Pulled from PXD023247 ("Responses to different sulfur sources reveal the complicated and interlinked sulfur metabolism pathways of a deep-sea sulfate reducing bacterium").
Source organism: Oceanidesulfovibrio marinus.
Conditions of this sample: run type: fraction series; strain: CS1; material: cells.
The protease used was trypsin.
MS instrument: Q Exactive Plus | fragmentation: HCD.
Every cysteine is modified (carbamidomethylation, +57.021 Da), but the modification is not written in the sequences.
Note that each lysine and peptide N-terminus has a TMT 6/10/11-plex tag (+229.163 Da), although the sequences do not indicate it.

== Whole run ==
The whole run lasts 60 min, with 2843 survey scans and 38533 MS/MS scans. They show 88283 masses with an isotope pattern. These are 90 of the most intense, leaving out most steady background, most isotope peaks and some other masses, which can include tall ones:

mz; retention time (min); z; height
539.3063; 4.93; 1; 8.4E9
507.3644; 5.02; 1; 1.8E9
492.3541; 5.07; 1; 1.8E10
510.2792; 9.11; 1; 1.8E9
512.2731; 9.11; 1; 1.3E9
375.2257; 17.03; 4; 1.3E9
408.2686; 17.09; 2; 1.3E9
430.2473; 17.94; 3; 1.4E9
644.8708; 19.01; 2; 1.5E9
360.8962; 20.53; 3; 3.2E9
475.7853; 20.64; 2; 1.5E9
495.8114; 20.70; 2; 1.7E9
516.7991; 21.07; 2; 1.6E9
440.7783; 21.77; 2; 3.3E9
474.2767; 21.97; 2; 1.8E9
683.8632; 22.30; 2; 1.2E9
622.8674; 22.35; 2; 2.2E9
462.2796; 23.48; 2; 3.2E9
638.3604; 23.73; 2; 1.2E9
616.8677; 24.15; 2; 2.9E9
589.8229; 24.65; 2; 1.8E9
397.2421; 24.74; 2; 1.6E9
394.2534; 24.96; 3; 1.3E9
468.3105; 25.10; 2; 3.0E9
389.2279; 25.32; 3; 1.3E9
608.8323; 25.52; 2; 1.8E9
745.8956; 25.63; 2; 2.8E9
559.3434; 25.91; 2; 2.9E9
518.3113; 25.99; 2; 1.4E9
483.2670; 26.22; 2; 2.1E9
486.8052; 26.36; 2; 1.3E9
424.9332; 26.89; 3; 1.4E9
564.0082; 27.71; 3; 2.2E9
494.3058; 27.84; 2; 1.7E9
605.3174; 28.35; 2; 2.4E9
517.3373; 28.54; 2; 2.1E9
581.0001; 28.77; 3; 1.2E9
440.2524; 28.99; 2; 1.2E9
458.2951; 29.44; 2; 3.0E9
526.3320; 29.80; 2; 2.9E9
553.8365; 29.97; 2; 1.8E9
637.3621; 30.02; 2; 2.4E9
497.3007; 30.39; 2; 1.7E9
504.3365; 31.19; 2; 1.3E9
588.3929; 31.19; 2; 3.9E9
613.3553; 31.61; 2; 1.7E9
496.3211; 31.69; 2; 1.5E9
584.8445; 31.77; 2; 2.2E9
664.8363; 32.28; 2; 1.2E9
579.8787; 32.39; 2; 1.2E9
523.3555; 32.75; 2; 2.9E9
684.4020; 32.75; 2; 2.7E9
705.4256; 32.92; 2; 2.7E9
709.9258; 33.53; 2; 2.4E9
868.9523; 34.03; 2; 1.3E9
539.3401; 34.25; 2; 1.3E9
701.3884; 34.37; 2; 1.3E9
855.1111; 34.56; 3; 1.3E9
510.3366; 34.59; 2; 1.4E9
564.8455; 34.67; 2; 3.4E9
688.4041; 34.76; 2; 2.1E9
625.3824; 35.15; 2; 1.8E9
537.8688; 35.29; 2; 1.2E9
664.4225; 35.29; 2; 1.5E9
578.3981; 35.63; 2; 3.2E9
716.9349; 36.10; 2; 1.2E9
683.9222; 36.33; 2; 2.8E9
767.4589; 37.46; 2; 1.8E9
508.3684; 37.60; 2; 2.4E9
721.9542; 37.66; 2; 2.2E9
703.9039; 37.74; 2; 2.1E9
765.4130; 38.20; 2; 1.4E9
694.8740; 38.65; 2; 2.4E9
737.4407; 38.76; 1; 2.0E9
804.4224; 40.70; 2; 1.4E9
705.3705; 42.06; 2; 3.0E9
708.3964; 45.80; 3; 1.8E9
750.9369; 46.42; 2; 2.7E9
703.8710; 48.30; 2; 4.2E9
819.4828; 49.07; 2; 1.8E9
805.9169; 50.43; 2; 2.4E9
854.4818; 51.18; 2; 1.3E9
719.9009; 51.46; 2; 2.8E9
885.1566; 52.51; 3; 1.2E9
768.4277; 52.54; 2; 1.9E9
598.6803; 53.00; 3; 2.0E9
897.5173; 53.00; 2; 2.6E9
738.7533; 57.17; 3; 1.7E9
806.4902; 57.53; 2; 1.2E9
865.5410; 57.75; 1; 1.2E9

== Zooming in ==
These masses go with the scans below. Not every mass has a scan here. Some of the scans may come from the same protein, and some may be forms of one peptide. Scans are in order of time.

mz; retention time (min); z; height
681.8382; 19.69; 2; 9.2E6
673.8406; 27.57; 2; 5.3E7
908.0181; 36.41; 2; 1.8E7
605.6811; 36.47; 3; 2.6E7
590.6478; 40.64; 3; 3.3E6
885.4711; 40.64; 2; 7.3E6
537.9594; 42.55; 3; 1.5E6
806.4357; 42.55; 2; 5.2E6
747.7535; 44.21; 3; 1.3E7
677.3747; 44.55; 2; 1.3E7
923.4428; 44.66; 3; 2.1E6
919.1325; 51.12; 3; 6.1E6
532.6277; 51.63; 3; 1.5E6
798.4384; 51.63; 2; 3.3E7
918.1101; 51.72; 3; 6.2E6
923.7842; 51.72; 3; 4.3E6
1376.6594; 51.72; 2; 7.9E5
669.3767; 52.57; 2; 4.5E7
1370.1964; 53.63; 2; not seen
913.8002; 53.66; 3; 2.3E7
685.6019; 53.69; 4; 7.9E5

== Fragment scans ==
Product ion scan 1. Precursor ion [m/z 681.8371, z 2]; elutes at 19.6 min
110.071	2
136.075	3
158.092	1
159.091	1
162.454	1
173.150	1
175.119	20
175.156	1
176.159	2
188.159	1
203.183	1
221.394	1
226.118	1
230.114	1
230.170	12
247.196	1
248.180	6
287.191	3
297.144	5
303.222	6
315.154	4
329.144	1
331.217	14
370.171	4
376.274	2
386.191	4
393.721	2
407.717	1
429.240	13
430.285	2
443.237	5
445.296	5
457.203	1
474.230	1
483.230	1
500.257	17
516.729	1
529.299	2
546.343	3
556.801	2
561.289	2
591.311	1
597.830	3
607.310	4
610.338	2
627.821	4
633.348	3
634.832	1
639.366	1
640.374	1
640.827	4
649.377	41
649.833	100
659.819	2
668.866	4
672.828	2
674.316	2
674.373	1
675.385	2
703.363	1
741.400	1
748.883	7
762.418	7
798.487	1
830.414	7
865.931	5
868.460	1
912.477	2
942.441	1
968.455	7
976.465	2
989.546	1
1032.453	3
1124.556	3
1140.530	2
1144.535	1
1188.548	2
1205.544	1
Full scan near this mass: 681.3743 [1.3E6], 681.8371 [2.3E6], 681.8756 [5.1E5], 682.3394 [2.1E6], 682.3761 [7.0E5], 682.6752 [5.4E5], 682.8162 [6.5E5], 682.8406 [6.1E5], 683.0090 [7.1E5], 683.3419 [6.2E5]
Fragment assignments: 175.119 (y1 +R) | 474.230 (y4 +SPD) | 1032.453 (y8) | 516.729 (y8++) | 331.217 (b1 +T) | 703.363 (b4 +PM[+15.9949]Q) | 976.465 (b6 +WS) | 1188.548 (b8 +PD) | 158.092 (y1-NH3) | 370.171 (y3-NH3) | 457.203 (y4-NH3) | 968.455 (y8-CH4SO) | 639.366 (b4-CH4SO) | 912.477 (b6-CH4SO) | 1124.556 (b8-CH4SO) | 303.222 (a1) | 649.833 (parent-CH4SO++) | 672.828 (parent-H2O++) | 159.091 (immonium W) | 230.170 (whole tag)
Peptide candidates:
1. TPM[+15.9949]QWSPDR - 0.98
Source protein: maltose alpha-D-glucosyltransferase (treS, A0A6P1ZK20)

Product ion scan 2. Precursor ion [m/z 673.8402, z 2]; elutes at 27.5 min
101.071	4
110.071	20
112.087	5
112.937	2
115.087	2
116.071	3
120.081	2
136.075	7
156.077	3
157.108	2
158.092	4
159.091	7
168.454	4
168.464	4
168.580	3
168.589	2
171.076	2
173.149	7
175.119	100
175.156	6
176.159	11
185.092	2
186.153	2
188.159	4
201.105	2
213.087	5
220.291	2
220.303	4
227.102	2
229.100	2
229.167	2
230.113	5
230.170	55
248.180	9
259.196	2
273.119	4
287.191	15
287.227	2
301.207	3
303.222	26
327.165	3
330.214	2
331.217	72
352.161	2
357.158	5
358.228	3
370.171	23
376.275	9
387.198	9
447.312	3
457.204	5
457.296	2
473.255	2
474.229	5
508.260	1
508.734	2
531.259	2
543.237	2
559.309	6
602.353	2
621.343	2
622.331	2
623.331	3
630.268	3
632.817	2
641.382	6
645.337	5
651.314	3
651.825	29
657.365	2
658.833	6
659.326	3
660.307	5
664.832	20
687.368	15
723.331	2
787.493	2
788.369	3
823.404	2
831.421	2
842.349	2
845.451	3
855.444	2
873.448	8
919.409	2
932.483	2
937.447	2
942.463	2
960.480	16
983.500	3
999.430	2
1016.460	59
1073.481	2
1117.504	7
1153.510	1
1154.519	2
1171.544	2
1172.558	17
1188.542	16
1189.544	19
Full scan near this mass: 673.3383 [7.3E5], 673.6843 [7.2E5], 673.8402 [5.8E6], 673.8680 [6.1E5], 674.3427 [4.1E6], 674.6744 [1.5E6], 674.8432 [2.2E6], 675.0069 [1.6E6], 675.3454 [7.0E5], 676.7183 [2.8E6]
Compared with scan 1, this peptide measures about 15.99 Da lighter. Recurring here: scan 1's b1, y1 and y4. Shifted by that mass, divided by the ion's charge: that scan's b4 to 687.368, b6 to 960.480, b8 to 1172.558, y8 to 1016.460, y8++ to 508.734.
Fragment assignments: 175.119 (y1 +R) | 387.198 (y3 +PD) | 474.229 (y4 +S) | 660.307 (y5 +W) | 788.369 (y6 +Q) | 919.409 (y7 +M) | 1016.460 (y8 +P) | 508.734 (y8++) | 331.217 (b1 +T) | 559.309 (b3 +PM) | 687.368 (b4 +Q) | 873.448 (b5 +W) | 960.480 (b6 +S) | 1172.558 (b8 +PD) | 157.108 (y1-H2O) | 158.092 (y1-NH3) | 273.119 (y2-NH3) | 370.171 (y3-NH3) | 457.204 (y4-NH3) | 999.430 (y8-NH3) | 855.444 (b5-H2O) | 942.463 (b6-H2O) | 303.222 (a1) | 845.451 (a5) | 932.483 (a6) | 664.832 (parent-H2O++) | 185.092 (int. SP) | 201.105 (int. PM-CO) | 213.087 (int. PD) | 229.100 (int. PM) | 357.158 (int. PMQ) | 543.237 (int. PMQW) | 630.268 (int. PMQWS) | 101.071 (immonium Q) | 112.087 (immonium R-NH3) | 159.091 (immonium W) | 230.170 (whole tag)
Peptide candidates:
1. TPMQWSPDR - 0.99
Source protein: maltose alpha-D-glucosyltransferase (treS, A0A6P1ZK20)

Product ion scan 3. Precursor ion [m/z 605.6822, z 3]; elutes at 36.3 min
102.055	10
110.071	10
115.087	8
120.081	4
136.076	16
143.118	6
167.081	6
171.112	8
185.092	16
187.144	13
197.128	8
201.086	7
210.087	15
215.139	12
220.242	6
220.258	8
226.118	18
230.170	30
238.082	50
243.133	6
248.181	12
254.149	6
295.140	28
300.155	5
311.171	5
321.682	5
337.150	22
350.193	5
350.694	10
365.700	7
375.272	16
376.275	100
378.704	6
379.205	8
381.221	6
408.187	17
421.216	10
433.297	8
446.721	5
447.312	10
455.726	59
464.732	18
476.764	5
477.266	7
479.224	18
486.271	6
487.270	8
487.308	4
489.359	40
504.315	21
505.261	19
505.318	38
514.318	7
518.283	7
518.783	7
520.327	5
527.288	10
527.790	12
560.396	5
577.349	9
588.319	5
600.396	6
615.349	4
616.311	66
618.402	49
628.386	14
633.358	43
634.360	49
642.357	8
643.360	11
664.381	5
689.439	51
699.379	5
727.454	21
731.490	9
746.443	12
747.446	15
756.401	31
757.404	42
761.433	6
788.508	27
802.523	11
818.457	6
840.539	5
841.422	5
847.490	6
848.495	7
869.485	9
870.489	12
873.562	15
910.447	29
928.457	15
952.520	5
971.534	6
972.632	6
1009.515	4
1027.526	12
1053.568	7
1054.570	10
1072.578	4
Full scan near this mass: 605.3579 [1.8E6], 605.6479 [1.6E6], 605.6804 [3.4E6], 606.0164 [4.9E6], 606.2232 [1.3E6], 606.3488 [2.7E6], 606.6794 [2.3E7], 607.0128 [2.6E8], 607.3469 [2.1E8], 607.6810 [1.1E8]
Fragment assignments: 376.275 (y1 +K) | 489.359 (y2 +L) | 618.402 (y3 +E) | 689.439 (y4 +A) | 788.508 (y5 +V) | 487.270 (b2 +EQ) | 616.311 (b3 +E) | 841.422 (b5 +PQ) | 928.457 (b6 +S) | 1027.526 (b7 +V) | 600.396 (y3-H2O) | 910.447 (b6-H2O) | 1009.515 (b7-H2O) | 588.319 (a3) | 300.155 (int. VAE) | 102.055 (immonium E) | 230.170 (whole tag)
Peptide candidates:
1. EQEPQSVVAELK - 0.99
Source protein: maltose alpha-D-glucosyltransferase (treS, A0A6P1ZK20)

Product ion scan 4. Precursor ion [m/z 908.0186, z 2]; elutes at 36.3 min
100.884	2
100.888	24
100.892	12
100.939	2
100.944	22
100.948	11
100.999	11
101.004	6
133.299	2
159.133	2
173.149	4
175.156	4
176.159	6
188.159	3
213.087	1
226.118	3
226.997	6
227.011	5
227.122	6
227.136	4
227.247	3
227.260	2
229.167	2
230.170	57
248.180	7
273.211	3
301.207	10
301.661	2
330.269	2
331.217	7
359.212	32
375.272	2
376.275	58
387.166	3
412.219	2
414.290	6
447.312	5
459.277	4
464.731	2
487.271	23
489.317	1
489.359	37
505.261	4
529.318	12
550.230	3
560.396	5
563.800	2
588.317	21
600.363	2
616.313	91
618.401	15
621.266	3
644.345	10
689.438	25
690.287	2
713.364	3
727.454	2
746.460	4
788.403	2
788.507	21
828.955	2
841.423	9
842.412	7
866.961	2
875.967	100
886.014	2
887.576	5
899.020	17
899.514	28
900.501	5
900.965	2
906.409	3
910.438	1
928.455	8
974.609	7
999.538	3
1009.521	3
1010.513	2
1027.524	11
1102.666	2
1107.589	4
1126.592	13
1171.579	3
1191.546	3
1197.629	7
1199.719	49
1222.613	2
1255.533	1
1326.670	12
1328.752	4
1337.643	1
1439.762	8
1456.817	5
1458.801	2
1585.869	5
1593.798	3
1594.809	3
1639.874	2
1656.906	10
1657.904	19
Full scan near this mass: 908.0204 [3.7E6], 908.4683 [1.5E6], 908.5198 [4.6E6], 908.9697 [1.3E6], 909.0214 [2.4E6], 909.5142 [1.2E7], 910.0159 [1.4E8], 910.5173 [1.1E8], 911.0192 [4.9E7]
Same neutral mass as scan 3, at another charge and at about the same time. The peaks in common include scan 3's b5, b6, b7, y1, y2, y3, y4 and y5.
Fragment assignments: 376.275 (y1 +K) | 489.359 (y2 +L) | 618.401 (y3 +E) | 689.438 (y4 +A) | 788.507 (y5 +V) | 887.576 (y6 +V) | 974.609 (y7 +S) | 1102.666 (y8 +Q) | 1199.719 (y9 +P) | 600.363 (y9++) | 1328.752 (y10 +E) | 1456.817 (y11 +Q) | 359.212 (b1 +E) | 487.271 (b2 +Q) | 616.313 (b3 +E) | 713.364 (b4 +P) | 841.423 (b5 +Q) | 928.455 (b6 +S) | 1027.524 (b7 +V) | 1126.592 (b8 +V) | 1197.629 (b9 +A) | 1326.670 (b10 +E) | 1439.762 (b11 +L) | 910.438 (b6-H2O) | 1009.521 (b7-H2O) | 331.217 (a1) | 459.277 (a2) | 588.317 (a3) | 226.118 (int. PQ) | 412.219 (int. PQSV) | 230.170 (whole tag)
Peptide candidates:
1. EQEPQSVVAELK - 0.99
Source protein: maltose alpha-D-glucosyltransferase (treS, A0A6P1ZK20)

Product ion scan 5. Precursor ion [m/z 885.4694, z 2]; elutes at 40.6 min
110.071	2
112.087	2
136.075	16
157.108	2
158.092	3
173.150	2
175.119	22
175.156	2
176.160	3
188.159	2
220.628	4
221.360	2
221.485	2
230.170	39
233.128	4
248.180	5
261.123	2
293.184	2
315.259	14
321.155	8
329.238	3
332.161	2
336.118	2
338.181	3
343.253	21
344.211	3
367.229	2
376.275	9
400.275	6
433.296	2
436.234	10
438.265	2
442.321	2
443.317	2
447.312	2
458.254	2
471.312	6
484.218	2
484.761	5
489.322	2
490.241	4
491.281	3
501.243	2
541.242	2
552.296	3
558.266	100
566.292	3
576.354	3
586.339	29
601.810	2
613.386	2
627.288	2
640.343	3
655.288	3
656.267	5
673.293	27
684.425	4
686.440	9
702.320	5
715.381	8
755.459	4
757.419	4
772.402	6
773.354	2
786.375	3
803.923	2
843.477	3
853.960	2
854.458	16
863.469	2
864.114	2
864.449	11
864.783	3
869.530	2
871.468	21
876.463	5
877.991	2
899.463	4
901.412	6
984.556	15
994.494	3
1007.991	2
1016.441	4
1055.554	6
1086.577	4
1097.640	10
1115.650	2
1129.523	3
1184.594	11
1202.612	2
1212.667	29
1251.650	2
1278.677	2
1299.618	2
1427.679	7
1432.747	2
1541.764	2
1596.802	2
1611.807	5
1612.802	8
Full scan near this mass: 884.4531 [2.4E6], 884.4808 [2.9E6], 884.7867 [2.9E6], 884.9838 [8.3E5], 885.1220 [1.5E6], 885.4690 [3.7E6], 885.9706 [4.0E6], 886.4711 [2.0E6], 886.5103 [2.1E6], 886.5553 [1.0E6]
Fragment assignments: 175.119 (y1 +R) | 338.181 (y2 +Y) | 501.243 (y3 +Y) | 558.266 (y4 +G) | 673.293 (y5 +N[+0.9840]) | 786.375 (y6 +I) | 899.463 (y7 +L) | 1055.554 (y9 +GV) | 1184.594 (y10 +E) | 1299.618 (y11 +D) | 1427.679 (y13 +GA) | 343.253 (b1 +I) | 400.275 (b2 +G) | 471.312 (b3 +A) | 586.339 (b4 +D) | 715.381 (b5 +E) | 772.402 (b6 +G) | 871.468 (b7 +V) | 984.556 (b8 +L) | 1097.640 (b9 +I) | 1212.667 (b10 +N[+0.9840]) | 1432.747 (b12 +GY) | 157.108 (y1-H2O) | 158.092 (y1-NH3) | 321.155 (y2-NH3) | 484.218 (y3-NH3) | 541.242 (y4-NH3) | 656.267 (y5-NH3) | 315.259 (a1) | 443.317 (a3) | 843.477 (a7) | 876.463 (parent-H2O++) | 336.118 (int. N[+0.9840]GY) | 112.087 (immonium R-NH3) | 136.075 (immonium Y) | 230.170 (whole tag)
Peptide candidates:
1. IGADEGVLIN[+0.9840]GYYR - 0.99
Source protein: maltose alpha-D-glucosyltransferase (treS, A0A6P1ZK20)

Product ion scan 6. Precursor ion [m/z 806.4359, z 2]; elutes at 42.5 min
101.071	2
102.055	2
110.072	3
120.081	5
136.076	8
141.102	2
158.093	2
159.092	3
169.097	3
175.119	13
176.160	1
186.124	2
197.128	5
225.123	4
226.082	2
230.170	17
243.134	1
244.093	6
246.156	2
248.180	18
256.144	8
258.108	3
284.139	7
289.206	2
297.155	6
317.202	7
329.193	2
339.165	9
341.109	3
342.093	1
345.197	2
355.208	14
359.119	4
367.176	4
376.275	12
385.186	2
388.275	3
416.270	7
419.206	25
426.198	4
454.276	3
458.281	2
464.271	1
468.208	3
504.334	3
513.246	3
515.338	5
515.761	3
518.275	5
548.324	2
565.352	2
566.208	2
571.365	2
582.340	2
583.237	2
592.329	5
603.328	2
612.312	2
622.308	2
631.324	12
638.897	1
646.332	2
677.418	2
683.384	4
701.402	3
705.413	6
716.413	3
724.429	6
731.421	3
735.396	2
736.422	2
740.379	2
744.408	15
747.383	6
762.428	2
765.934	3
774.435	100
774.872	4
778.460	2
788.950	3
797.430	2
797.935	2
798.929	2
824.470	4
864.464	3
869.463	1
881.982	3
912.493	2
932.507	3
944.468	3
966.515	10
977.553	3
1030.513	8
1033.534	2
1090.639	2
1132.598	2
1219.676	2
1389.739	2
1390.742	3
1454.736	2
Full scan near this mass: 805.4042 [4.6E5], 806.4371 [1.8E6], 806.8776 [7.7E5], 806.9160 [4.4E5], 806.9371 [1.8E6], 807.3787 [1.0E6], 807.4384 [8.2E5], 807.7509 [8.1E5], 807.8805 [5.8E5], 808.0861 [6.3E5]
Fragment assignments: 175.119 (y1 +R) | 246.156 (y2 +A) | 317.202 (b1 +S) | 416.270 (b2 +V) | 515.338 (b3 +V) | 701.402 (b5 +GE) | 864.464 (b6 +Y) | 977.553 (b7 +I) | 1090.639 (b8 +L) | 1219.676 (b9 +E) | 158.093 (y1-NH3) | 329.193 (y3-CH4SO) | 1033.534 (y9-CH4SO) | 1132.598 (y10-CH4SO) | 289.206 (a1) | 388.275 (a2) | 774.435 (parent-CH4SO++) | 797.430 (parent-H2O++) | 102.055 (immonium E) | 136.076 (immonium Y) | 230.170 (whole tag) | 797.935 (parent-H2O++ M+1)
Peptide candidates:
1. SVVGEYILEM[+15.9949]AR - 0.90
Source protein: maltose alpha-D-glucosyltransferase (treS, A0A6P1ZK20)

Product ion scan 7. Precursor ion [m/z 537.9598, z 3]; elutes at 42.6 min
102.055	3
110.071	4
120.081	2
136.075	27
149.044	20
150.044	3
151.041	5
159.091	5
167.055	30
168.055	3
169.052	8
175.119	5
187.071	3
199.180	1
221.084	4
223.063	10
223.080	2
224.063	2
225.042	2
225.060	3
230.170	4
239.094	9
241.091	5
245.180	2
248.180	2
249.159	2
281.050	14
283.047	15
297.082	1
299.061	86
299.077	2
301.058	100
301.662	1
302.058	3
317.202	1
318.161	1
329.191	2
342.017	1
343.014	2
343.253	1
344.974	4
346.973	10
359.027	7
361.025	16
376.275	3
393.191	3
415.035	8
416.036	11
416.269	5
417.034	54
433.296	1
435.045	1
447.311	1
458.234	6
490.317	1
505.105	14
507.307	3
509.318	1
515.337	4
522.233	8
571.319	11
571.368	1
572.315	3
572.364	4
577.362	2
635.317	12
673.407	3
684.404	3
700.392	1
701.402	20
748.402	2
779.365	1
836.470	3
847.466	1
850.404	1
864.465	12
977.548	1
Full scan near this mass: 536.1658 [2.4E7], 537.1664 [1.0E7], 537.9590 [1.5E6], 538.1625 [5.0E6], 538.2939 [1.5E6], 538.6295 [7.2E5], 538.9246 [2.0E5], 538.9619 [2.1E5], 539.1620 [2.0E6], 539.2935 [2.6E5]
Same neutral mass as scan 6, in a different charge state and at about the same time. Shared peaks include scan 6's b1, b2, b3, b5, b6, b7 and y1.
Fragment assignments: 175.119 (y1 +R) | 393.191 (y3 +M[+15.9949]A) | 522.233 (y4 +E) | 635.317 (y5 +L) | 318.161 (y5++) | 748.402 (y6 +I) | 317.202 (b1 +S) | 416.269 (b2 +V) | 515.337 (b3 +V) | 572.364 (b4 +G) | 701.402 (b5 +E) | 864.465 (b6 +Y) | 977.548 (b7 +I) | 329.191 (y3-CH4SO) | 458.234 (y4-CH4SO) | 571.319 (y5-CH4SO) | 684.404 (y6-CH4SO) | 847.466 (y7-CH4SO) | 673.407 (a5) | 836.470 (a6) | 102.055 (immonium E) | 136.075 (immonium Y) | 230.170 (whole tag)
Peptide candidates:
1. SVVGEYILEM[+15.9949]AR - 0.99
Source protein: maltose alpha-D-glucosyltransferase (treS, A0A6P1ZK20)

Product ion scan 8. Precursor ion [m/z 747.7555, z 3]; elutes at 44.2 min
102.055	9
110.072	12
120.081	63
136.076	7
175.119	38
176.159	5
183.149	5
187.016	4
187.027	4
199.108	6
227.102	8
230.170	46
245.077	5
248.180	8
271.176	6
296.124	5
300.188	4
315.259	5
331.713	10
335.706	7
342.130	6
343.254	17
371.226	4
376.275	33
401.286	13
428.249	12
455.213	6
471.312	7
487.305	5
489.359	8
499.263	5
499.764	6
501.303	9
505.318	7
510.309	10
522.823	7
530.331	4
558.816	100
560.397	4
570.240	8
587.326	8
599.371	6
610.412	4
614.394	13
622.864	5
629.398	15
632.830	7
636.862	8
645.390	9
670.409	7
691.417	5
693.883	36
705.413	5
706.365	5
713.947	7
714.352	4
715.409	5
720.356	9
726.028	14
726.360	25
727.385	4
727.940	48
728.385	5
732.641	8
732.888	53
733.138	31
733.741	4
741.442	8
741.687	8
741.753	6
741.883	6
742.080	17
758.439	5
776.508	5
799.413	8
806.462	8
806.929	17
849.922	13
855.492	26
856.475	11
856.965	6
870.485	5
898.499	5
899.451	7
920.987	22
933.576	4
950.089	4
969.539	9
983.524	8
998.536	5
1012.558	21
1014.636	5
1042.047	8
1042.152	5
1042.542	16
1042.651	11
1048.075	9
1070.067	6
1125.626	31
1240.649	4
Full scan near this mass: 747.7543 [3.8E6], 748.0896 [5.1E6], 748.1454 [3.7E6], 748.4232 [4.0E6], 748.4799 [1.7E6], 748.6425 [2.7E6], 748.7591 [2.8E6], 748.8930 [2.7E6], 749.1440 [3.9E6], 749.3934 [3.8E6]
Fragment assignments: 175.119 (y1 +R) | 401.286 (y3 +LL) | 530.331 (y4 +E) | 629.398 (y5 +V) | 758.439 (y6 +E) | 855.492 (y7 +P) | 428.249 (y7++) | 969.539 (y8 +N) | 1125.626 (y10 +GV) | 1240.649 (y11 +D) | 343.254 (b1 +L) | 331.713 (b3++ +YR) | 501.303 (b6++ +PIE) | 558.816 (b7++ +D) | 587.326 (b8++ +G) | 636.862 (b9++ +V) | 693.883 (b10++ +N) | 806.929 (b12++ +PE) | 920.987 (b14++ +VE) | 271.176 (y2-NH3) | 732.888 (y13-H2O++) | 645.390 (b3-NH3) | 315.259 (a1) | 741.753 (parent-H2O+++) | 742.080 (parent-NH3+++) | 199.108 (int. PE-CO) | 227.102 (int. PE) | 245.077 (int. ED) | 455.213 (int. PIED) | 102.055 (immonium E) | 136.076 (immonium Y) | 230.170 (whole tag)
Peptide candidates:
1. LYRPIEDGVNPEVELLR - 0.99
Source protein: maltose alpha-D-glucosyltransferase (treS, A0A6P1ZK20)

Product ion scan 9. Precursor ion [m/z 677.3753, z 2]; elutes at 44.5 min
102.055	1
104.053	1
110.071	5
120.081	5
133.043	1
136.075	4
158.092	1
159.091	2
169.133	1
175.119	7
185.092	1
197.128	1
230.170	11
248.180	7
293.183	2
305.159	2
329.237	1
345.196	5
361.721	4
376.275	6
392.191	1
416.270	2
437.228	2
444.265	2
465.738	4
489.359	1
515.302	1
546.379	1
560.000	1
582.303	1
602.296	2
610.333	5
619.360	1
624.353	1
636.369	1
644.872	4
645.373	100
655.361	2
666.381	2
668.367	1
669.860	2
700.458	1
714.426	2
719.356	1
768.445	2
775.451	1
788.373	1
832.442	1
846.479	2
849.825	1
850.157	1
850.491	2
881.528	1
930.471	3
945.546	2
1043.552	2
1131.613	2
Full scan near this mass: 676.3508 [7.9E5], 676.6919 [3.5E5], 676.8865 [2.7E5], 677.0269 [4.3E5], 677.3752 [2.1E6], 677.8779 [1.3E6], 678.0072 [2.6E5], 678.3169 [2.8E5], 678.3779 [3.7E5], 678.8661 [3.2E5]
Fragment assignments: 175.119 (y1 +R) | 345.196 (b1 +D) | 444.265 (b2 +V) | 515.302 (b3 +A) | 719.356 (b5 +GM[+15.9949]) | 832.442 (b6 +L) | 158.092 (y1-NH3) | 305.159 (y2-NH3) | 392.191 (y3-NH3) | 846.479 (y8-CH4SO) | 945.546 (y9-CH4SO) | 655.361 (b5-CH4SO) | 768.445 (b6-CH4SO) | 881.528 (b7-CH4SO) | 416.270 (a2) | 645.373 (parent-CH4SO++) | 668.367 (parent-H2O++) | 104.053 (immonium M) | 120.081 (immonium F) | 230.170 (whole tag)
Peptide candidates:
1. DVAGM[+15.9949]LLSFR - 0.90
Source protein: maltose alpha-D-glucosyltransferase (treS, A0A6P1ZK20)

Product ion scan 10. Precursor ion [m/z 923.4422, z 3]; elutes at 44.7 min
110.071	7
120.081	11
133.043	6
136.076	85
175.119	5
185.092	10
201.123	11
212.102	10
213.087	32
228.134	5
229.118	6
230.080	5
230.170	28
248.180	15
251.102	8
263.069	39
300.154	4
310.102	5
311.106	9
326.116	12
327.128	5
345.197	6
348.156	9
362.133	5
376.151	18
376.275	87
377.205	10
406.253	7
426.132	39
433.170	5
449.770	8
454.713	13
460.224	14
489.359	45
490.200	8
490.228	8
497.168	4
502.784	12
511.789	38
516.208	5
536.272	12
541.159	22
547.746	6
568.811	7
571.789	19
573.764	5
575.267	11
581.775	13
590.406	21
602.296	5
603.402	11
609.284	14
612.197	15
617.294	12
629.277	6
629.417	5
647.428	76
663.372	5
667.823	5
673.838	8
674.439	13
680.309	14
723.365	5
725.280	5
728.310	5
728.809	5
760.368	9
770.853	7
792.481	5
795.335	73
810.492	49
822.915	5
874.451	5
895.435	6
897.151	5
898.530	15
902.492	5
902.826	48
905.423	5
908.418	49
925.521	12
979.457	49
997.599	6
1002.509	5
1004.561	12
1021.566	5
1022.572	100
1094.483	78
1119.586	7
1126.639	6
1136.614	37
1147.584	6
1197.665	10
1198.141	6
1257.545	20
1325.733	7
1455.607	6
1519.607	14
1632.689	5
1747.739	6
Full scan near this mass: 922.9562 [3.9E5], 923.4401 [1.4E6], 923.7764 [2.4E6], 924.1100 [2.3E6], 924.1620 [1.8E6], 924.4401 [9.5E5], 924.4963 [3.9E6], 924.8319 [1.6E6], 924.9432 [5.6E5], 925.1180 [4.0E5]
Fragment assignments: 376.275 (y1 +K) | 489.359 (y2 +L) | 590.406 (y3 +T) | 647.428 (y4 +G) | 810.492 (y5 +Y) | 925.521 (y6 +D) | 1022.572 (y7 +P) | 511.789 (y7++) | 1136.614 (y8 +N) | 568.811 (y8++) | 895.435 (y13++) | 345.197 (b1 +D) | 460.224 (b2 +D) | 680.309 (b4 +GY) | 795.335 (b5 +D) | 908.418 (b6 +I) | 979.457 (b7 +A) | 1094.483 (b8 +D) | 1257.545 (b9 +Y) | 1519.607 (b11 +M[+15.9949]D) | 1632.689 (b12 +I) | 629.417 (y4-H2O) | 792.481 (y5-H2O) | 1004.561 (y7-H2O) | 502.784 (y7-H2O++) | 1119.586 (y8-NH3) | 1455.607 (b11-CH4SO) | 185.092 (int. PD-CO) | 201.123 (int. DI-CO) | 212.102 (int. NP) | 213.087 (int. PD) | 228.134 (int. IN) | 229.118 (int. DI) | 263.069 (int. M[+15.9949]D) | 300.154 (int. DIA) | 311.106 (int. YM[+15.9949]) | 327.128 (int. NPD) | 376.151 (int. M[+15.9949]DI) | 426.132 (int. DYM[+15.9949]) | 433.170 (int. PDYG) | 497.168 (int. ADYM[+15.9949]) | 541.159 (int. DYM[+15.9949]D) | 136.076 (immonium Y) | 230.170 (whole tag)
Peptide candidates:
1. DDGYDIADYM[+15.9949]DINPDYGTLK - 0.99
Source protein: maltose alpha-D-glucosyltransferase (treS, A0A6P1ZK20)
Likely co-fragmented peptide: M[+15.9949]PADTLQCALVQAEVSHANIK/3 at m/z 924.16, with 603.402 (y3) | 674.439 (y4) | 874.451 (b6) | 898.530 (y6) | 997.599 (y7) | 1002.509 (b7) | 1126.639 (y8) | 1325.733 (y10)

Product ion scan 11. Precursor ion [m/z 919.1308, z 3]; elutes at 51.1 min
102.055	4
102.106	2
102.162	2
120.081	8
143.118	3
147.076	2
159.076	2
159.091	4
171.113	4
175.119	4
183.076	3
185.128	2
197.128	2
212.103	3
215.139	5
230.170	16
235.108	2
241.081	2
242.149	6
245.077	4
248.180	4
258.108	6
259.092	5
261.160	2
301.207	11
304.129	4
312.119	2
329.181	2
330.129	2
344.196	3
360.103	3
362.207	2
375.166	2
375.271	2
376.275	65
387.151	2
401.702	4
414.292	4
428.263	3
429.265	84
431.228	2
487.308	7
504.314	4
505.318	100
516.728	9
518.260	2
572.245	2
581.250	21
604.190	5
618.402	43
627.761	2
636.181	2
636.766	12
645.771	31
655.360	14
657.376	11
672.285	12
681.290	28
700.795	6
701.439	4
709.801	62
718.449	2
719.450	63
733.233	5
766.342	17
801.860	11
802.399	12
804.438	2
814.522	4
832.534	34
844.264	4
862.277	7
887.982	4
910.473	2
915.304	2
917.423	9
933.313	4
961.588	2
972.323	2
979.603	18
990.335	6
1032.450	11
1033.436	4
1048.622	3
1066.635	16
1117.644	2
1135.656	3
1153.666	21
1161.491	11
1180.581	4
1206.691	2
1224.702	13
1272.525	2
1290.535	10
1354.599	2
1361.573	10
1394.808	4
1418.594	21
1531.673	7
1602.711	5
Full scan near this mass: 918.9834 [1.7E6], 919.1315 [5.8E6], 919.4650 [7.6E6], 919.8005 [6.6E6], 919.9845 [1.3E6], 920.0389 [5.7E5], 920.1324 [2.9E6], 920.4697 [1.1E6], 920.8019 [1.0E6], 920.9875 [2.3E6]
Fragment assignments: 376.275 (y1 +K) | 505.318 (y2 +E) | 618.402 (y3 +L) | 719.450 (y4 +T) | 832.534 (y5 +L) | 979.603 (y6 +F) | 1066.635 (y7 +S) | 1153.666 (y8 +S) | 1224.702 (y9 +A) | 1394.808 (y11 +GL) | 301.207 (b1 +A) | 429.265 (b2 +Q) | 655.360 (b4 +PE) | 802.399 (b5 +M[+15.9949]) | 917.423 (b6 +D) | 1032.450 (b7 +D) | 1161.491 (b8 +E) | 1290.535 (b9 +E) | 1361.573 (b10 +A) | 1418.594 (b11 +G) | 1531.673 (b12 +L) | 1602.711 (b13 +A) | 487.308 (y2-H2O) | 701.439 (y4-H2O) | 814.522 (y5-H2O) | 961.588 (y6-H2O) | 1048.622 (y7-H2O) | 1135.656 (y8-H2O) | 1206.691 (y9-H2O) | 1272.525 (b9-H2O) | 1354.599 (b11-CH4SO) | 143.118 (int. GL-CO) | 159.076 (int. AS) | 171.113 (int. GL) | 185.128 (int. LA) | 197.128 (int. LT-H2O) | 215.139 (int. LT) | 235.108 (int. SF) | 241.081 (int. EE-H2O) | 242.149 (int. AGL) | 245.077 (int. DE) | 258.108 (int. EAG) | 259.092 (int. EE) | 261.160 (int. FL) | 312.119 (int. EEA-H2O) | 329.181 (int. GLAS) | 330.129 (int. EEA) | 344.196 (int. FLT-H2O) | 360.103 (int. DDE) | 362.207 (int. FLT) | 387.151 (int. EEAG) | 604.190 (int. PEM[+15.9949]DD) | 733.233 (int. PEM[+15.9949]DDE) | 102.055 (immonium E) | 120.081 (immonium F) | 230.170 (whole tag)
Peptide candidates:
1. AQPEM[+15.9949]DDEEAGLASSFLTLEK - 0.99
Source protein: maltose alpha-D-glucosyltransferase (treS, A0A6P1ZK20)

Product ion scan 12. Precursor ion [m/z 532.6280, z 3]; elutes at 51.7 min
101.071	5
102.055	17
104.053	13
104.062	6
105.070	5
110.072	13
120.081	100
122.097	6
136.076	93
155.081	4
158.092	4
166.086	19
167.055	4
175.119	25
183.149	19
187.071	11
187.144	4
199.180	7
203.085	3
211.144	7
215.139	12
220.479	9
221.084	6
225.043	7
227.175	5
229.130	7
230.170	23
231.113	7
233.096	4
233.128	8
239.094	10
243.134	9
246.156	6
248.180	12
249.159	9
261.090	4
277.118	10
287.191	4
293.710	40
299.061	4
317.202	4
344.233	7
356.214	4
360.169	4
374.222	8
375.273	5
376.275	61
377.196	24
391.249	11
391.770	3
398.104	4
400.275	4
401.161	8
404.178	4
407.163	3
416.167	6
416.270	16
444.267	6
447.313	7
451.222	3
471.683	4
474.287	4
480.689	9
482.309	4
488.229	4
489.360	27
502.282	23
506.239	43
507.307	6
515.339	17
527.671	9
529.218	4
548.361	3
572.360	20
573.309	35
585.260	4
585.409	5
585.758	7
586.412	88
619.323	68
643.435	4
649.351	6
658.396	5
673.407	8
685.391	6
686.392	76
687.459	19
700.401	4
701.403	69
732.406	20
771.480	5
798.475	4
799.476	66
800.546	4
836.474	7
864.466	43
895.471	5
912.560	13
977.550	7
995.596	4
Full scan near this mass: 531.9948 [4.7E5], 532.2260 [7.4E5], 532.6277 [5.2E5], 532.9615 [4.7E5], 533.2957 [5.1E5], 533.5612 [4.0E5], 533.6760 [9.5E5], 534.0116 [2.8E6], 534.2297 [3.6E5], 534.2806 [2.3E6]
Compared with scan 6, the neutral mass is about 16.00 Da lighter. Shared peaks include that scan's b1, b2, b3, b5, b6, b7, y1 and y2.
Fragment assignments: 175.119 (y1 +R) | 246.156 (y2 +A) | 377.196 (y3 +M) | 506.239 (y4 +E) | 619.323 (y5 +L) | 732.406 (y6 +I) | 895.471 (y7 +Y) | 317.202 (b1 +S) | 416.270 (b2 +V) | 515.339 (b3 +V) | 572.360 (b4 +G) | 701.403 (b5 +E) | 864.466 (b6 +Y) | 977.550 (b7 +I) | 158.092 (y1-NH3) | 229.130 (y2-NH3) | 360.169 (y3-NH3) | 488.229 (y4-H2O) | 673.407 (a5) | 836.474 (a6) | 102.055 (immonium E) | 104.053 (immonium M) | 136.076 (immonium Y) | 230.170 (whole tag)
Peptide candidates:
1. SVVGEYILEMAR - 0.99
Source protein: maltose alpha-D-glucosyltransferase (treS, A0A6P1ZK20)

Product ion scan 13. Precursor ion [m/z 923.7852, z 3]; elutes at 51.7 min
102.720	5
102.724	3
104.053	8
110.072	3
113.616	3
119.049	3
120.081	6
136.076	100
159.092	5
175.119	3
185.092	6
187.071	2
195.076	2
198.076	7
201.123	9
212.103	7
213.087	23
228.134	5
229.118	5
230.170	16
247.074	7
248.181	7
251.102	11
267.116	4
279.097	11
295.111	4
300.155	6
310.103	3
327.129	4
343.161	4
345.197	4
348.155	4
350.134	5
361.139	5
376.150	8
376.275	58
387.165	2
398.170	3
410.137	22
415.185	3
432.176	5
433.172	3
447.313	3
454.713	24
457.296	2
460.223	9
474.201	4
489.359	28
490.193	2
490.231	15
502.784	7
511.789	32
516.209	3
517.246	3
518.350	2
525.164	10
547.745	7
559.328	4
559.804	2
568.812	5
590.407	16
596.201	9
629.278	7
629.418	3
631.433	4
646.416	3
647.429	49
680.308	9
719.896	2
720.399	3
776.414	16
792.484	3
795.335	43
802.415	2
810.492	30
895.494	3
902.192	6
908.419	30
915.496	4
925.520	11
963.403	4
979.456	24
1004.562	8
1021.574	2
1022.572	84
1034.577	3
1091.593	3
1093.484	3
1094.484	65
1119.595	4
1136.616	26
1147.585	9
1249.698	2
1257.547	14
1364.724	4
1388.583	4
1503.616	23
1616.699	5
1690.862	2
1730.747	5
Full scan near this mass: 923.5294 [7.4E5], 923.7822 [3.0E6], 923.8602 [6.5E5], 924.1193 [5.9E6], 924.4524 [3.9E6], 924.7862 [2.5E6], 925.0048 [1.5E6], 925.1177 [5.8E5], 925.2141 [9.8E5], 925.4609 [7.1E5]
Fragment assignments: 376.275 (y1 +K) | 489.359 (y2 +L) | 590.407 (y3 +T) | 647.429 (y4 +G) | 810.492 (y5 +Y) | 925.520 (y6 +D) | 1022.572 (y7 +P) | 511.789 (y7++) | 1136.616 (y8 +N) | 568.812 (y8++) | 1249.698 (y9 +I) | 1364.724 (y10 +D) | 345.197 (b1 +D) | 460.223 (b2 +D) | 517.246 (b3 +G) | 680.308 (b4 +Y) | 795.335 (b5 +D) | 908.419 (b6 +I) | 979.456 (b7 +A) | 1094.484 (b8 +D) | 1257.547 (b9 +Y) | 629.418 (y4-H2O) | 792.484 (y5-H2O) | 1004.562 (y7-H2O) | 502.784 (y7-H2O++) | 1119.595 (y8-NH3) | 559.804 (y8-H2O++) | 185.092 (int. PD-CO) | 187.071 (int. AD) | 201.123 (int. DI-CO) | 212.103 (int. NP) | 213.087 (int. PD) | 228.134 (int. IN) | 229.118 (int. DI) | 251.102 (int. YD-CO) | 279.097 (int. YD) | 300.155 (int. DIA) | 327.129 (int. NPD) | 343.161 (int. DIN) | 350.134 (int. ADY) | 376.150 (int. PDY) | 415.185 (int. DIAD) | 433.172 (int. PDYG) | 490.193 (int. M[+15.9949]DIN) | 104.053 (immonium M) | 136.076 (immonium Y) | 230.170 (whole tag)
Peptide candidates:
1. DDGYDIADYM[+15.9949]DINPDYGTLK picked at isotope +1 - 0.90
Source protein: maltose alpha-D-glucosyltransferase (treS, A0A6P1ZK20)

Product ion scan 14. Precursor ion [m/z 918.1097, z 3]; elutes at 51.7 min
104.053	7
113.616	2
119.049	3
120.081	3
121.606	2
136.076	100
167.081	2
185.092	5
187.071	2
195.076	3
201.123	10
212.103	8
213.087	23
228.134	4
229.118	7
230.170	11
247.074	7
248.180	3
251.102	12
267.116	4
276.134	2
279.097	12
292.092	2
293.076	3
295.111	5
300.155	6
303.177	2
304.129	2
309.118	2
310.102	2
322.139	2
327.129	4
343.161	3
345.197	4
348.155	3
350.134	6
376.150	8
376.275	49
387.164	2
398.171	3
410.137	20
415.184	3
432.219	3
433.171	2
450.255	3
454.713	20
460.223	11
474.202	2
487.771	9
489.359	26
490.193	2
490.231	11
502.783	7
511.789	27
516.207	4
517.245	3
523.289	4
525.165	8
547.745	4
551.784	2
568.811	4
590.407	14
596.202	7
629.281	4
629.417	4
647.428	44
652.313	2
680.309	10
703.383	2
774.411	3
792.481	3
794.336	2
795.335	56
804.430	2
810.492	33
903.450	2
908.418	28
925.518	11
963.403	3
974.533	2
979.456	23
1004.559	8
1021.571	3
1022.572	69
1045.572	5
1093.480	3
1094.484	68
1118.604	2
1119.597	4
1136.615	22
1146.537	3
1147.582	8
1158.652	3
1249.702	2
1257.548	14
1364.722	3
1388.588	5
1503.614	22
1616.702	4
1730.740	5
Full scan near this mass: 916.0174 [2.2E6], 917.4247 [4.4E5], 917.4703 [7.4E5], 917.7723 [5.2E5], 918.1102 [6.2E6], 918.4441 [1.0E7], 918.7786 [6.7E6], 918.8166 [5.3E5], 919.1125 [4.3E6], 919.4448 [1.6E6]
Against scan 10, the neutral mass is about 16.00 Da lighter. Recurring here: that scan's y3, y4, y5, y6, y7, y7++, y8 and y8++. Shifted by that mass: that scan's b11 to 1503.614, b12 to 1616.702.
Fragment assignments: 376.275 (y1 +K) | 489.359 (y2 +L) | 590.407 (y3 +T) | 647.428 (y4 +G) | 810.492 (y5 +Y) | 925.518 (y6 +D) | 1022.572 (y7 +P) | 511.789 (y7++) | 1136.615 (y8 +N) | 568.811 (y8++) | 1249.702 (y9 +I) | 1364.722 (y10 +D) | 345.197 (b1 +D) | 460.223 (b2 +D) | 517.245 (b3 +G) | 680.309 (b4 +Y) | 795.335 (b5 +D) | 908.418 (b6 +I) | 979.456 (b7 +A) | 1094.484 (b8 +D) | 1257.548 (b9 +Y) | 1388.588 (b10 +M) | 1503.614 (b11 +D) | 1616.702 (b12 +I) | 1730.740 (b13 +N) | 629.417 (y4-H2O) | 792.481 (y5-H2O) | 1004.559 (y7-H2O) | 502.783 (y7-H2O++) | 1118.604 (y8-H2O) | 1119.597 (y8-NH3) | 652.313 (a4) | 185.092 (int. PD-CO) | 187.071 (int. AD) | 201.123 (int. DI-CO) | 212.103 (int. NP) | 213.087 (int. PD) | 228.134 (int. IN) | 229.118 (int. DI) | 247.074 (int. MD) | 251.102 (int. YD-CO) | 267.116 (int. YM-CO) | 279.097 (int. YD) | 295.111 (int. YM) | 300.155 (int. DIA) | 304.129 (int. YGT-H2O) | 322.139 (int. YGT) | 327.129 (int. NPD) | 343.161 (int. DIN) | 350.134 (int. ADY) | 376.150 (int. PDY) | 410.137 (int. DYM) | 415.184 (int. DIAD) | 433.171 (int. PDYG) | 474.202 (int. MDIN) | 490.193 (int. NPDY) | 525.165 (int. DYMD) | 104.053 (immonium M) | 136.076 (immonium Y) | 230.170 (whole tag)
Peptide candidates:
1. DDGYDIADYMDINPDYGTLK - 0.99
Source protein: maltose alpha-D-glucosyltransferase (treS, A0A6P1ZK20)

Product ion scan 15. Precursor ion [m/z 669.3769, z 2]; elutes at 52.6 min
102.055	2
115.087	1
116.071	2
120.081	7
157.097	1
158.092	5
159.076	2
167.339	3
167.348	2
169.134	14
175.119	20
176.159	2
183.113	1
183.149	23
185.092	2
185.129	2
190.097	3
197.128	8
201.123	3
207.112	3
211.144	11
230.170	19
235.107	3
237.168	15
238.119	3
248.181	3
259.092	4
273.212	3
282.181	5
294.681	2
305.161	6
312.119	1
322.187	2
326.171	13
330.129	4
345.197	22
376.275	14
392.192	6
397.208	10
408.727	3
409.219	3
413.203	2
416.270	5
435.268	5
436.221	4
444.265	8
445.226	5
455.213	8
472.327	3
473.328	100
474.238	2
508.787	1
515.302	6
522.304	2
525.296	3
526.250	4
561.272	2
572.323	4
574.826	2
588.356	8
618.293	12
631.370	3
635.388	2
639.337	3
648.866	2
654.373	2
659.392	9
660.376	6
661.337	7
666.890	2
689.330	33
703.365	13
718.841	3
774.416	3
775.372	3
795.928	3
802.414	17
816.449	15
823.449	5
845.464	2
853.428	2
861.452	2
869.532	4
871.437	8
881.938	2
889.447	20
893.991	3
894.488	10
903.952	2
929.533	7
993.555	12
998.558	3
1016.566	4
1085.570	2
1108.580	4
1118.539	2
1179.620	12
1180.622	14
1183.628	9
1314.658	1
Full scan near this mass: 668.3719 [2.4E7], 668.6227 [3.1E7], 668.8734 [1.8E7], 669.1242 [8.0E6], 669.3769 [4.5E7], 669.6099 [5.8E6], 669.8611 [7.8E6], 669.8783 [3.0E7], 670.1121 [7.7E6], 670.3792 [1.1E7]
Against scan 9, this peptide measures about 16.00 Da lighter. The peaks in common include that scan's b1, b2, b3 and y1. Moved by the same mass: that scan's b5 to 703.365, b6 to 816.449.
Fragment assignments: 175.119 (y1 +R) | 322.187 (y2 +F) | 409.219 (y3 +S) | 522.304 (y4 +L) | 635.388 (y5 +L) | 823.449 (y7 +GM) | 894.488 (y8 +A) | 993.555 (y9 +V) | 345.197 (b1 +D) | 444.265 (b2 +V) | 515.302 (b3 +A) | 572.323 (b4 +G) | 703.365 (b5 +M) | 816.449 (b6 +L) | 929.533 (b7 +L) | 1016.566 (b8 +S) | 158.092 (y1-NH3) | 305.161 (y2-NH3) | 392.192 (y3-NH3) | 998.558 (b8-H2O) | 416.270 (a2) | 660.376 (parent-H2O++) | 120.081 (immonium F) | 230.170 (whole tag)
Peptide candidates:
1. DVAGMLLSFR - 0.99
Source protein: maltose alpha-D-glucosyltransferase (treS, A0A6P1ZK20)

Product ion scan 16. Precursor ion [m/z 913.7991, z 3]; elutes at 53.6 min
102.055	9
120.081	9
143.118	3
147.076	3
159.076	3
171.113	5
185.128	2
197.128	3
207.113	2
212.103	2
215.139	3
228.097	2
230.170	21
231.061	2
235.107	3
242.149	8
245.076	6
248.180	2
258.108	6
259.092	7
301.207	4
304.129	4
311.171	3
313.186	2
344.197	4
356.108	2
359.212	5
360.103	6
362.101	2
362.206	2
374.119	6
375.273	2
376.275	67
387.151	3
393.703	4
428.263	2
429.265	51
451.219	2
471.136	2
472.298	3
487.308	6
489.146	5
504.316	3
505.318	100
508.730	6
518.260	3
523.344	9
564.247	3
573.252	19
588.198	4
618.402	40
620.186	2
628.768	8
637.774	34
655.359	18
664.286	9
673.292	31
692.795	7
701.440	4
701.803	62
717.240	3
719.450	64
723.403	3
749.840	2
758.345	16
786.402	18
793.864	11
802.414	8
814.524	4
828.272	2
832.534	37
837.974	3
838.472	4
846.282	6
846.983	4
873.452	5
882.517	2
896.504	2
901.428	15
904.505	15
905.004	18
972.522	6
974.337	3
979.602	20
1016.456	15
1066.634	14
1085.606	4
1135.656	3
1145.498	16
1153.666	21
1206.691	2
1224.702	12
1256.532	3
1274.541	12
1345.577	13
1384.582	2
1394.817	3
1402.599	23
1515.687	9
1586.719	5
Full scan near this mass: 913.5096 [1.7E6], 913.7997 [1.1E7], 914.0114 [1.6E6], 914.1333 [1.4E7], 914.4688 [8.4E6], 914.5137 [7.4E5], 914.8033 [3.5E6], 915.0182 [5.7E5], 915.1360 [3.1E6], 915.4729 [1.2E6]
Compared with scan 11, the neutral mass is about 16.00 Da lighter. The peaks in common include that scan's y3, y4, y5, y6, y7, y8, y9 and y11. Shifted by that mass: that scan's b5 to 786.402, b6 to 901.428, b7 to 1016.456, b8 to 1145.498, b9 to 1274.541.
Fragment assignments: 376.275 (y1 +K) | 505.318 (y2 +E) | 618.402 (y3 +L) | 719.450 (y4 +T) | 832.534 (y5 +L) | 979.602 (y6 +F) | 1066.634 (y7 +S) | 1153.666 (y8 +S) | 1224.702 (y9 +A) | 1394.817 (y11 +GL) | 301.207 (b1 +A) | 429.265 (b2 +Q) | 655.359 (b4 +PE) | 786.402 (b5 +M) | 901.428 (b6 +D) | 1016.456 (b7 +D) | 1145.498 (b8 +E) | 1274.541 (b9 +E) | 1345.577 (b10 +A) | 1402.599 (b11 +G) | 1515.687 (b12 +L) | 1586.719 (b13 +A) | 487.308 (y2-H2O) | 701.440 (y4-H2O) | 814.524 (y5-H2O) | 1135.656 (y8-H2O) | 1206.691 (y9-H2O) | 1256.532 (b9-H2O) | 1384.582 (b11-H2O) | 143.118 (int. GL-CO) | 159.076 (int. AS) | 171.113 (int. GL) | 185.128 (int. LA) | 197.128 (int. LT-H2O) | 207.113 (int. SF-CO) | 215.139 (int. LT) | 231.061 (int. DD) | 235.107 (int. SF) | 242.149 (int. AGL) | 245.076 (int. DE) | 258.108 (int. EAG) | 259.092 (int. EE) | 313.186 (int. AGLA) | 344.197 (int. FLT-H2O) | 356.108 (int. DEE-H2O) | 360.103 (int. DDE) | 362.101 (int. MDD) | 362.206 (int. FLT) | 374.119 (int. DEE) | 387.151 (int. EEAG) | 489.146 (int. DDEE) | 588.198 (int. PEMDD) | 717.240 (int. PEMDDE) | 102.055 (immonium E) | 120.081 (immonium F) | 230.170 (whole tag)
Peptide candidates:
1. AQPEMDDEEAGLASSFLTLEK - 0.99
Source protein: maltose alpha-D-glucosyltransferase (treS, A0A6P1ZK20)

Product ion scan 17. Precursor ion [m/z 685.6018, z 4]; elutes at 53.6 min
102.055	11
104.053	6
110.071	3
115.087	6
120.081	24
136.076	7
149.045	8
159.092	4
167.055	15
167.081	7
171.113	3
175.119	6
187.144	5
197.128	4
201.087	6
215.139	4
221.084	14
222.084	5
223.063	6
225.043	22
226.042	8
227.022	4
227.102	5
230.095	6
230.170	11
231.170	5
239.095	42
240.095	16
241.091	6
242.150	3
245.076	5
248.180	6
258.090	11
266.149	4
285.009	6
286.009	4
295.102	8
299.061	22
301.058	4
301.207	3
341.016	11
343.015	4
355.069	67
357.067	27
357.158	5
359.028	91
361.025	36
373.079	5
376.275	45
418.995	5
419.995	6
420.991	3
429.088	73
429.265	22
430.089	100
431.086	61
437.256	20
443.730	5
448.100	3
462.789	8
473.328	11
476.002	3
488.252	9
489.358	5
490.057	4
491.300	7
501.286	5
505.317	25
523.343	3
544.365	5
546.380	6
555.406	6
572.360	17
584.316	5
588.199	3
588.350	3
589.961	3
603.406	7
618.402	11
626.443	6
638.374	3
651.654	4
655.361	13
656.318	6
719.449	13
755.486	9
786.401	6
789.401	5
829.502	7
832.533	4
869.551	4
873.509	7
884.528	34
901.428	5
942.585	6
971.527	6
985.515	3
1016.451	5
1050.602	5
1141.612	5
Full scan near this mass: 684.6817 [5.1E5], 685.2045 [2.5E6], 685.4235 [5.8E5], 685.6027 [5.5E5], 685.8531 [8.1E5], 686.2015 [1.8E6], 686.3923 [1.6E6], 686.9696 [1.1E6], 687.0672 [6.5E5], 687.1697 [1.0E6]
Same neutral mass as scan 16, at another charge and at about the same time. Shared peaks include scan 16's b5, b6, b7, y1, y2, y3, y4 and y5.
Fragment assignments: 376.275 (y1 +K) | 505.317 (y2 +E) | 618.402 (y3 +L) | 719.449 (y4 +T) | 832.533 (y5 +L) | 301.207 (b1 +A) | 429.265 (b2 +Q) | 655.361 (b4 +PE) | 786.401 (b5 +M) | 901.428 (b6 +D) | 1016.451 (b7 +D) | 102.055 (immonium E) | 104.053 (immonium M) | 120.081 (immonium F) | 230.170 (whole tag)
Peptide candidates:
1. AQPEMDDEEAGLASSFLTLEK - 0.90
Source protein: maltose alpha-D-glucosyltransferase (treS, A0A6P1ZK20)

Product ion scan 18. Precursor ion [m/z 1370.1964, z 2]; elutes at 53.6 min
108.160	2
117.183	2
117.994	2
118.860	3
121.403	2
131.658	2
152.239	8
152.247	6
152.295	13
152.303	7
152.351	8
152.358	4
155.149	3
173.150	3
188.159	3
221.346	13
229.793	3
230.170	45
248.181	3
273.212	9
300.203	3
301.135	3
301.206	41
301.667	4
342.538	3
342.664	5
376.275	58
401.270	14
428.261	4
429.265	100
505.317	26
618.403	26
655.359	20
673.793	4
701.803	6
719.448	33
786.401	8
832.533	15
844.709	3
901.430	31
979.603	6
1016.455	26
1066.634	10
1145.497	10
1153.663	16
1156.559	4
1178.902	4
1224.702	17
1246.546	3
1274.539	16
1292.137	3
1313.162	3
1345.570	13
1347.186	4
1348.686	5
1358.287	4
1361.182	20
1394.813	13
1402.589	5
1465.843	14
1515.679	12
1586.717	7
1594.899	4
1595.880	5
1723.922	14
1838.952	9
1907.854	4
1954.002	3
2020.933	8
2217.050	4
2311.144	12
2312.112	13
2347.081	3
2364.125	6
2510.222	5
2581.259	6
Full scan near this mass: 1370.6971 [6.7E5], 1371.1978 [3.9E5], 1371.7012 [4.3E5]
The same neutral mass as scan 17, at another charge and at about the same time. Recurring here: that scan's b5, b6, b7, y1, y2, y3, y4 and y5.
Fragment assignments: 376.275 (y1 +K) | 505.317 (y2 +E) | 618.403 (y3 +L) | 719.448 (y4 +T) | 832.533 (y5 +L) | 979.603 (y6 +F) | 1066.634 (y7 +S) | 1153.663 (y8 +S) | 1224.702 (y9 +A) | 1394.813 (y11 +GL) | 1465.843 (y12 +A) | 1594.899 (y13 +E) | 1723.922 (y14 +E) | 1838.952 (y15 +D) | 1954.002 (y16 +D) | 301.206 (b1 +A) | 429.265 (b2 +Q) | 655.359 (b4 +PE) | 786.401 (b5 +M) | 901.430 (b6 +D) | 1016.455 (b7 +D) | 1145.497 (b8 +E) | 1274.539 (b9 +E) | 1345.570 (b10 +A) | 1402.589 (b11 +G) | 1515.679 (b12 +L) | 1586.717 (b13 +A) | 1907.854 (b16 +SSF) | 2020.933 (b17 +L) | 2364.125 (b20 +TLE) | 2217.050 (b19-H2O) | 2347.081 (b20-NH3) | 273.212 (a1) | 401.270 (a2) | 1246.546 (a9) | 1361.182 (parent-H2O++) | 230.170 (whole tag)
Peptide candidates:
1. AQPEMDDEEAGLASSFLTLEK - 0.99
Source protein: maltose alpha-D-glucosyltransferase (treS, A0A6P1ZK20)

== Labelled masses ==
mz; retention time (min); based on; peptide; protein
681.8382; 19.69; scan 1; TPM[+15.9949]QWSPDR; treS
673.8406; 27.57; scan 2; TPMQWSPDR; treS
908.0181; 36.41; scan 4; EQEPQSVVAELK; treS
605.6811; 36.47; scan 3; EQEPQSVVAELK; treS
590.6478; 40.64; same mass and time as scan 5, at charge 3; IGADEGVLIN[+0.9840]GYYR; treS
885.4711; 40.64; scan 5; IGADEGVLIN[+0.9840]GYYR; treS
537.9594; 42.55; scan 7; SVVGEYILEM[+15.9949]AR; treS
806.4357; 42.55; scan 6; SVVGEYILEM[+15.9949]AR; treS
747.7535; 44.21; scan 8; LYRPIEDGVNPEVELLR; treS
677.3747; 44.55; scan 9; DVAGM[+15.9949]LLSFR; treS
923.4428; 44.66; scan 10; DDGYDIADYM[+15.9949]DINPDYGTLK; treS
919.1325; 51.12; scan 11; AQPEM[+15.9949]DDEEAGLASSFLTLEK; treS
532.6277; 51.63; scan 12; SVVGEYILEMAR; treS
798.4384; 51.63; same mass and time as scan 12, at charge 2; SVVGEYILEMAR; treS
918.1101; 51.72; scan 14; DDGYDIADYMDINPDYGTLK; treS
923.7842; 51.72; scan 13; DDGYDIADYM[+15.9949]DINPDYGTLK picked at isotope +1; treS
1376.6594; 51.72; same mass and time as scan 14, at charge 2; DDGYDIADYMDINPDYGTLK; treS
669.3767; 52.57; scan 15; DVAGMLLSFR; treS
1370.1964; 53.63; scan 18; AQPEMDDEEAGLASSFLTLEK; treS
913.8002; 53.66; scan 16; AQPEMDDEEAGLASSFLTLEK; treS
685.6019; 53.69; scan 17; AQPEMDDEEAGLASSFLTLEK; treS

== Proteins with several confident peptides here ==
- Scans 1, 2, 3, 4, 5, 6, 7, 8, 9, 10, 11, 12, 13, 14, 15, 16, 17 and 18: 8 peptides of maltose alpha-D-glucosyltransferase (treS, A0A6P1ZK20). These scans cover residues 69-88, 402-410, 655-680, 747-763, 852-863, 913-933 and 995-1004 of its 1110 residues.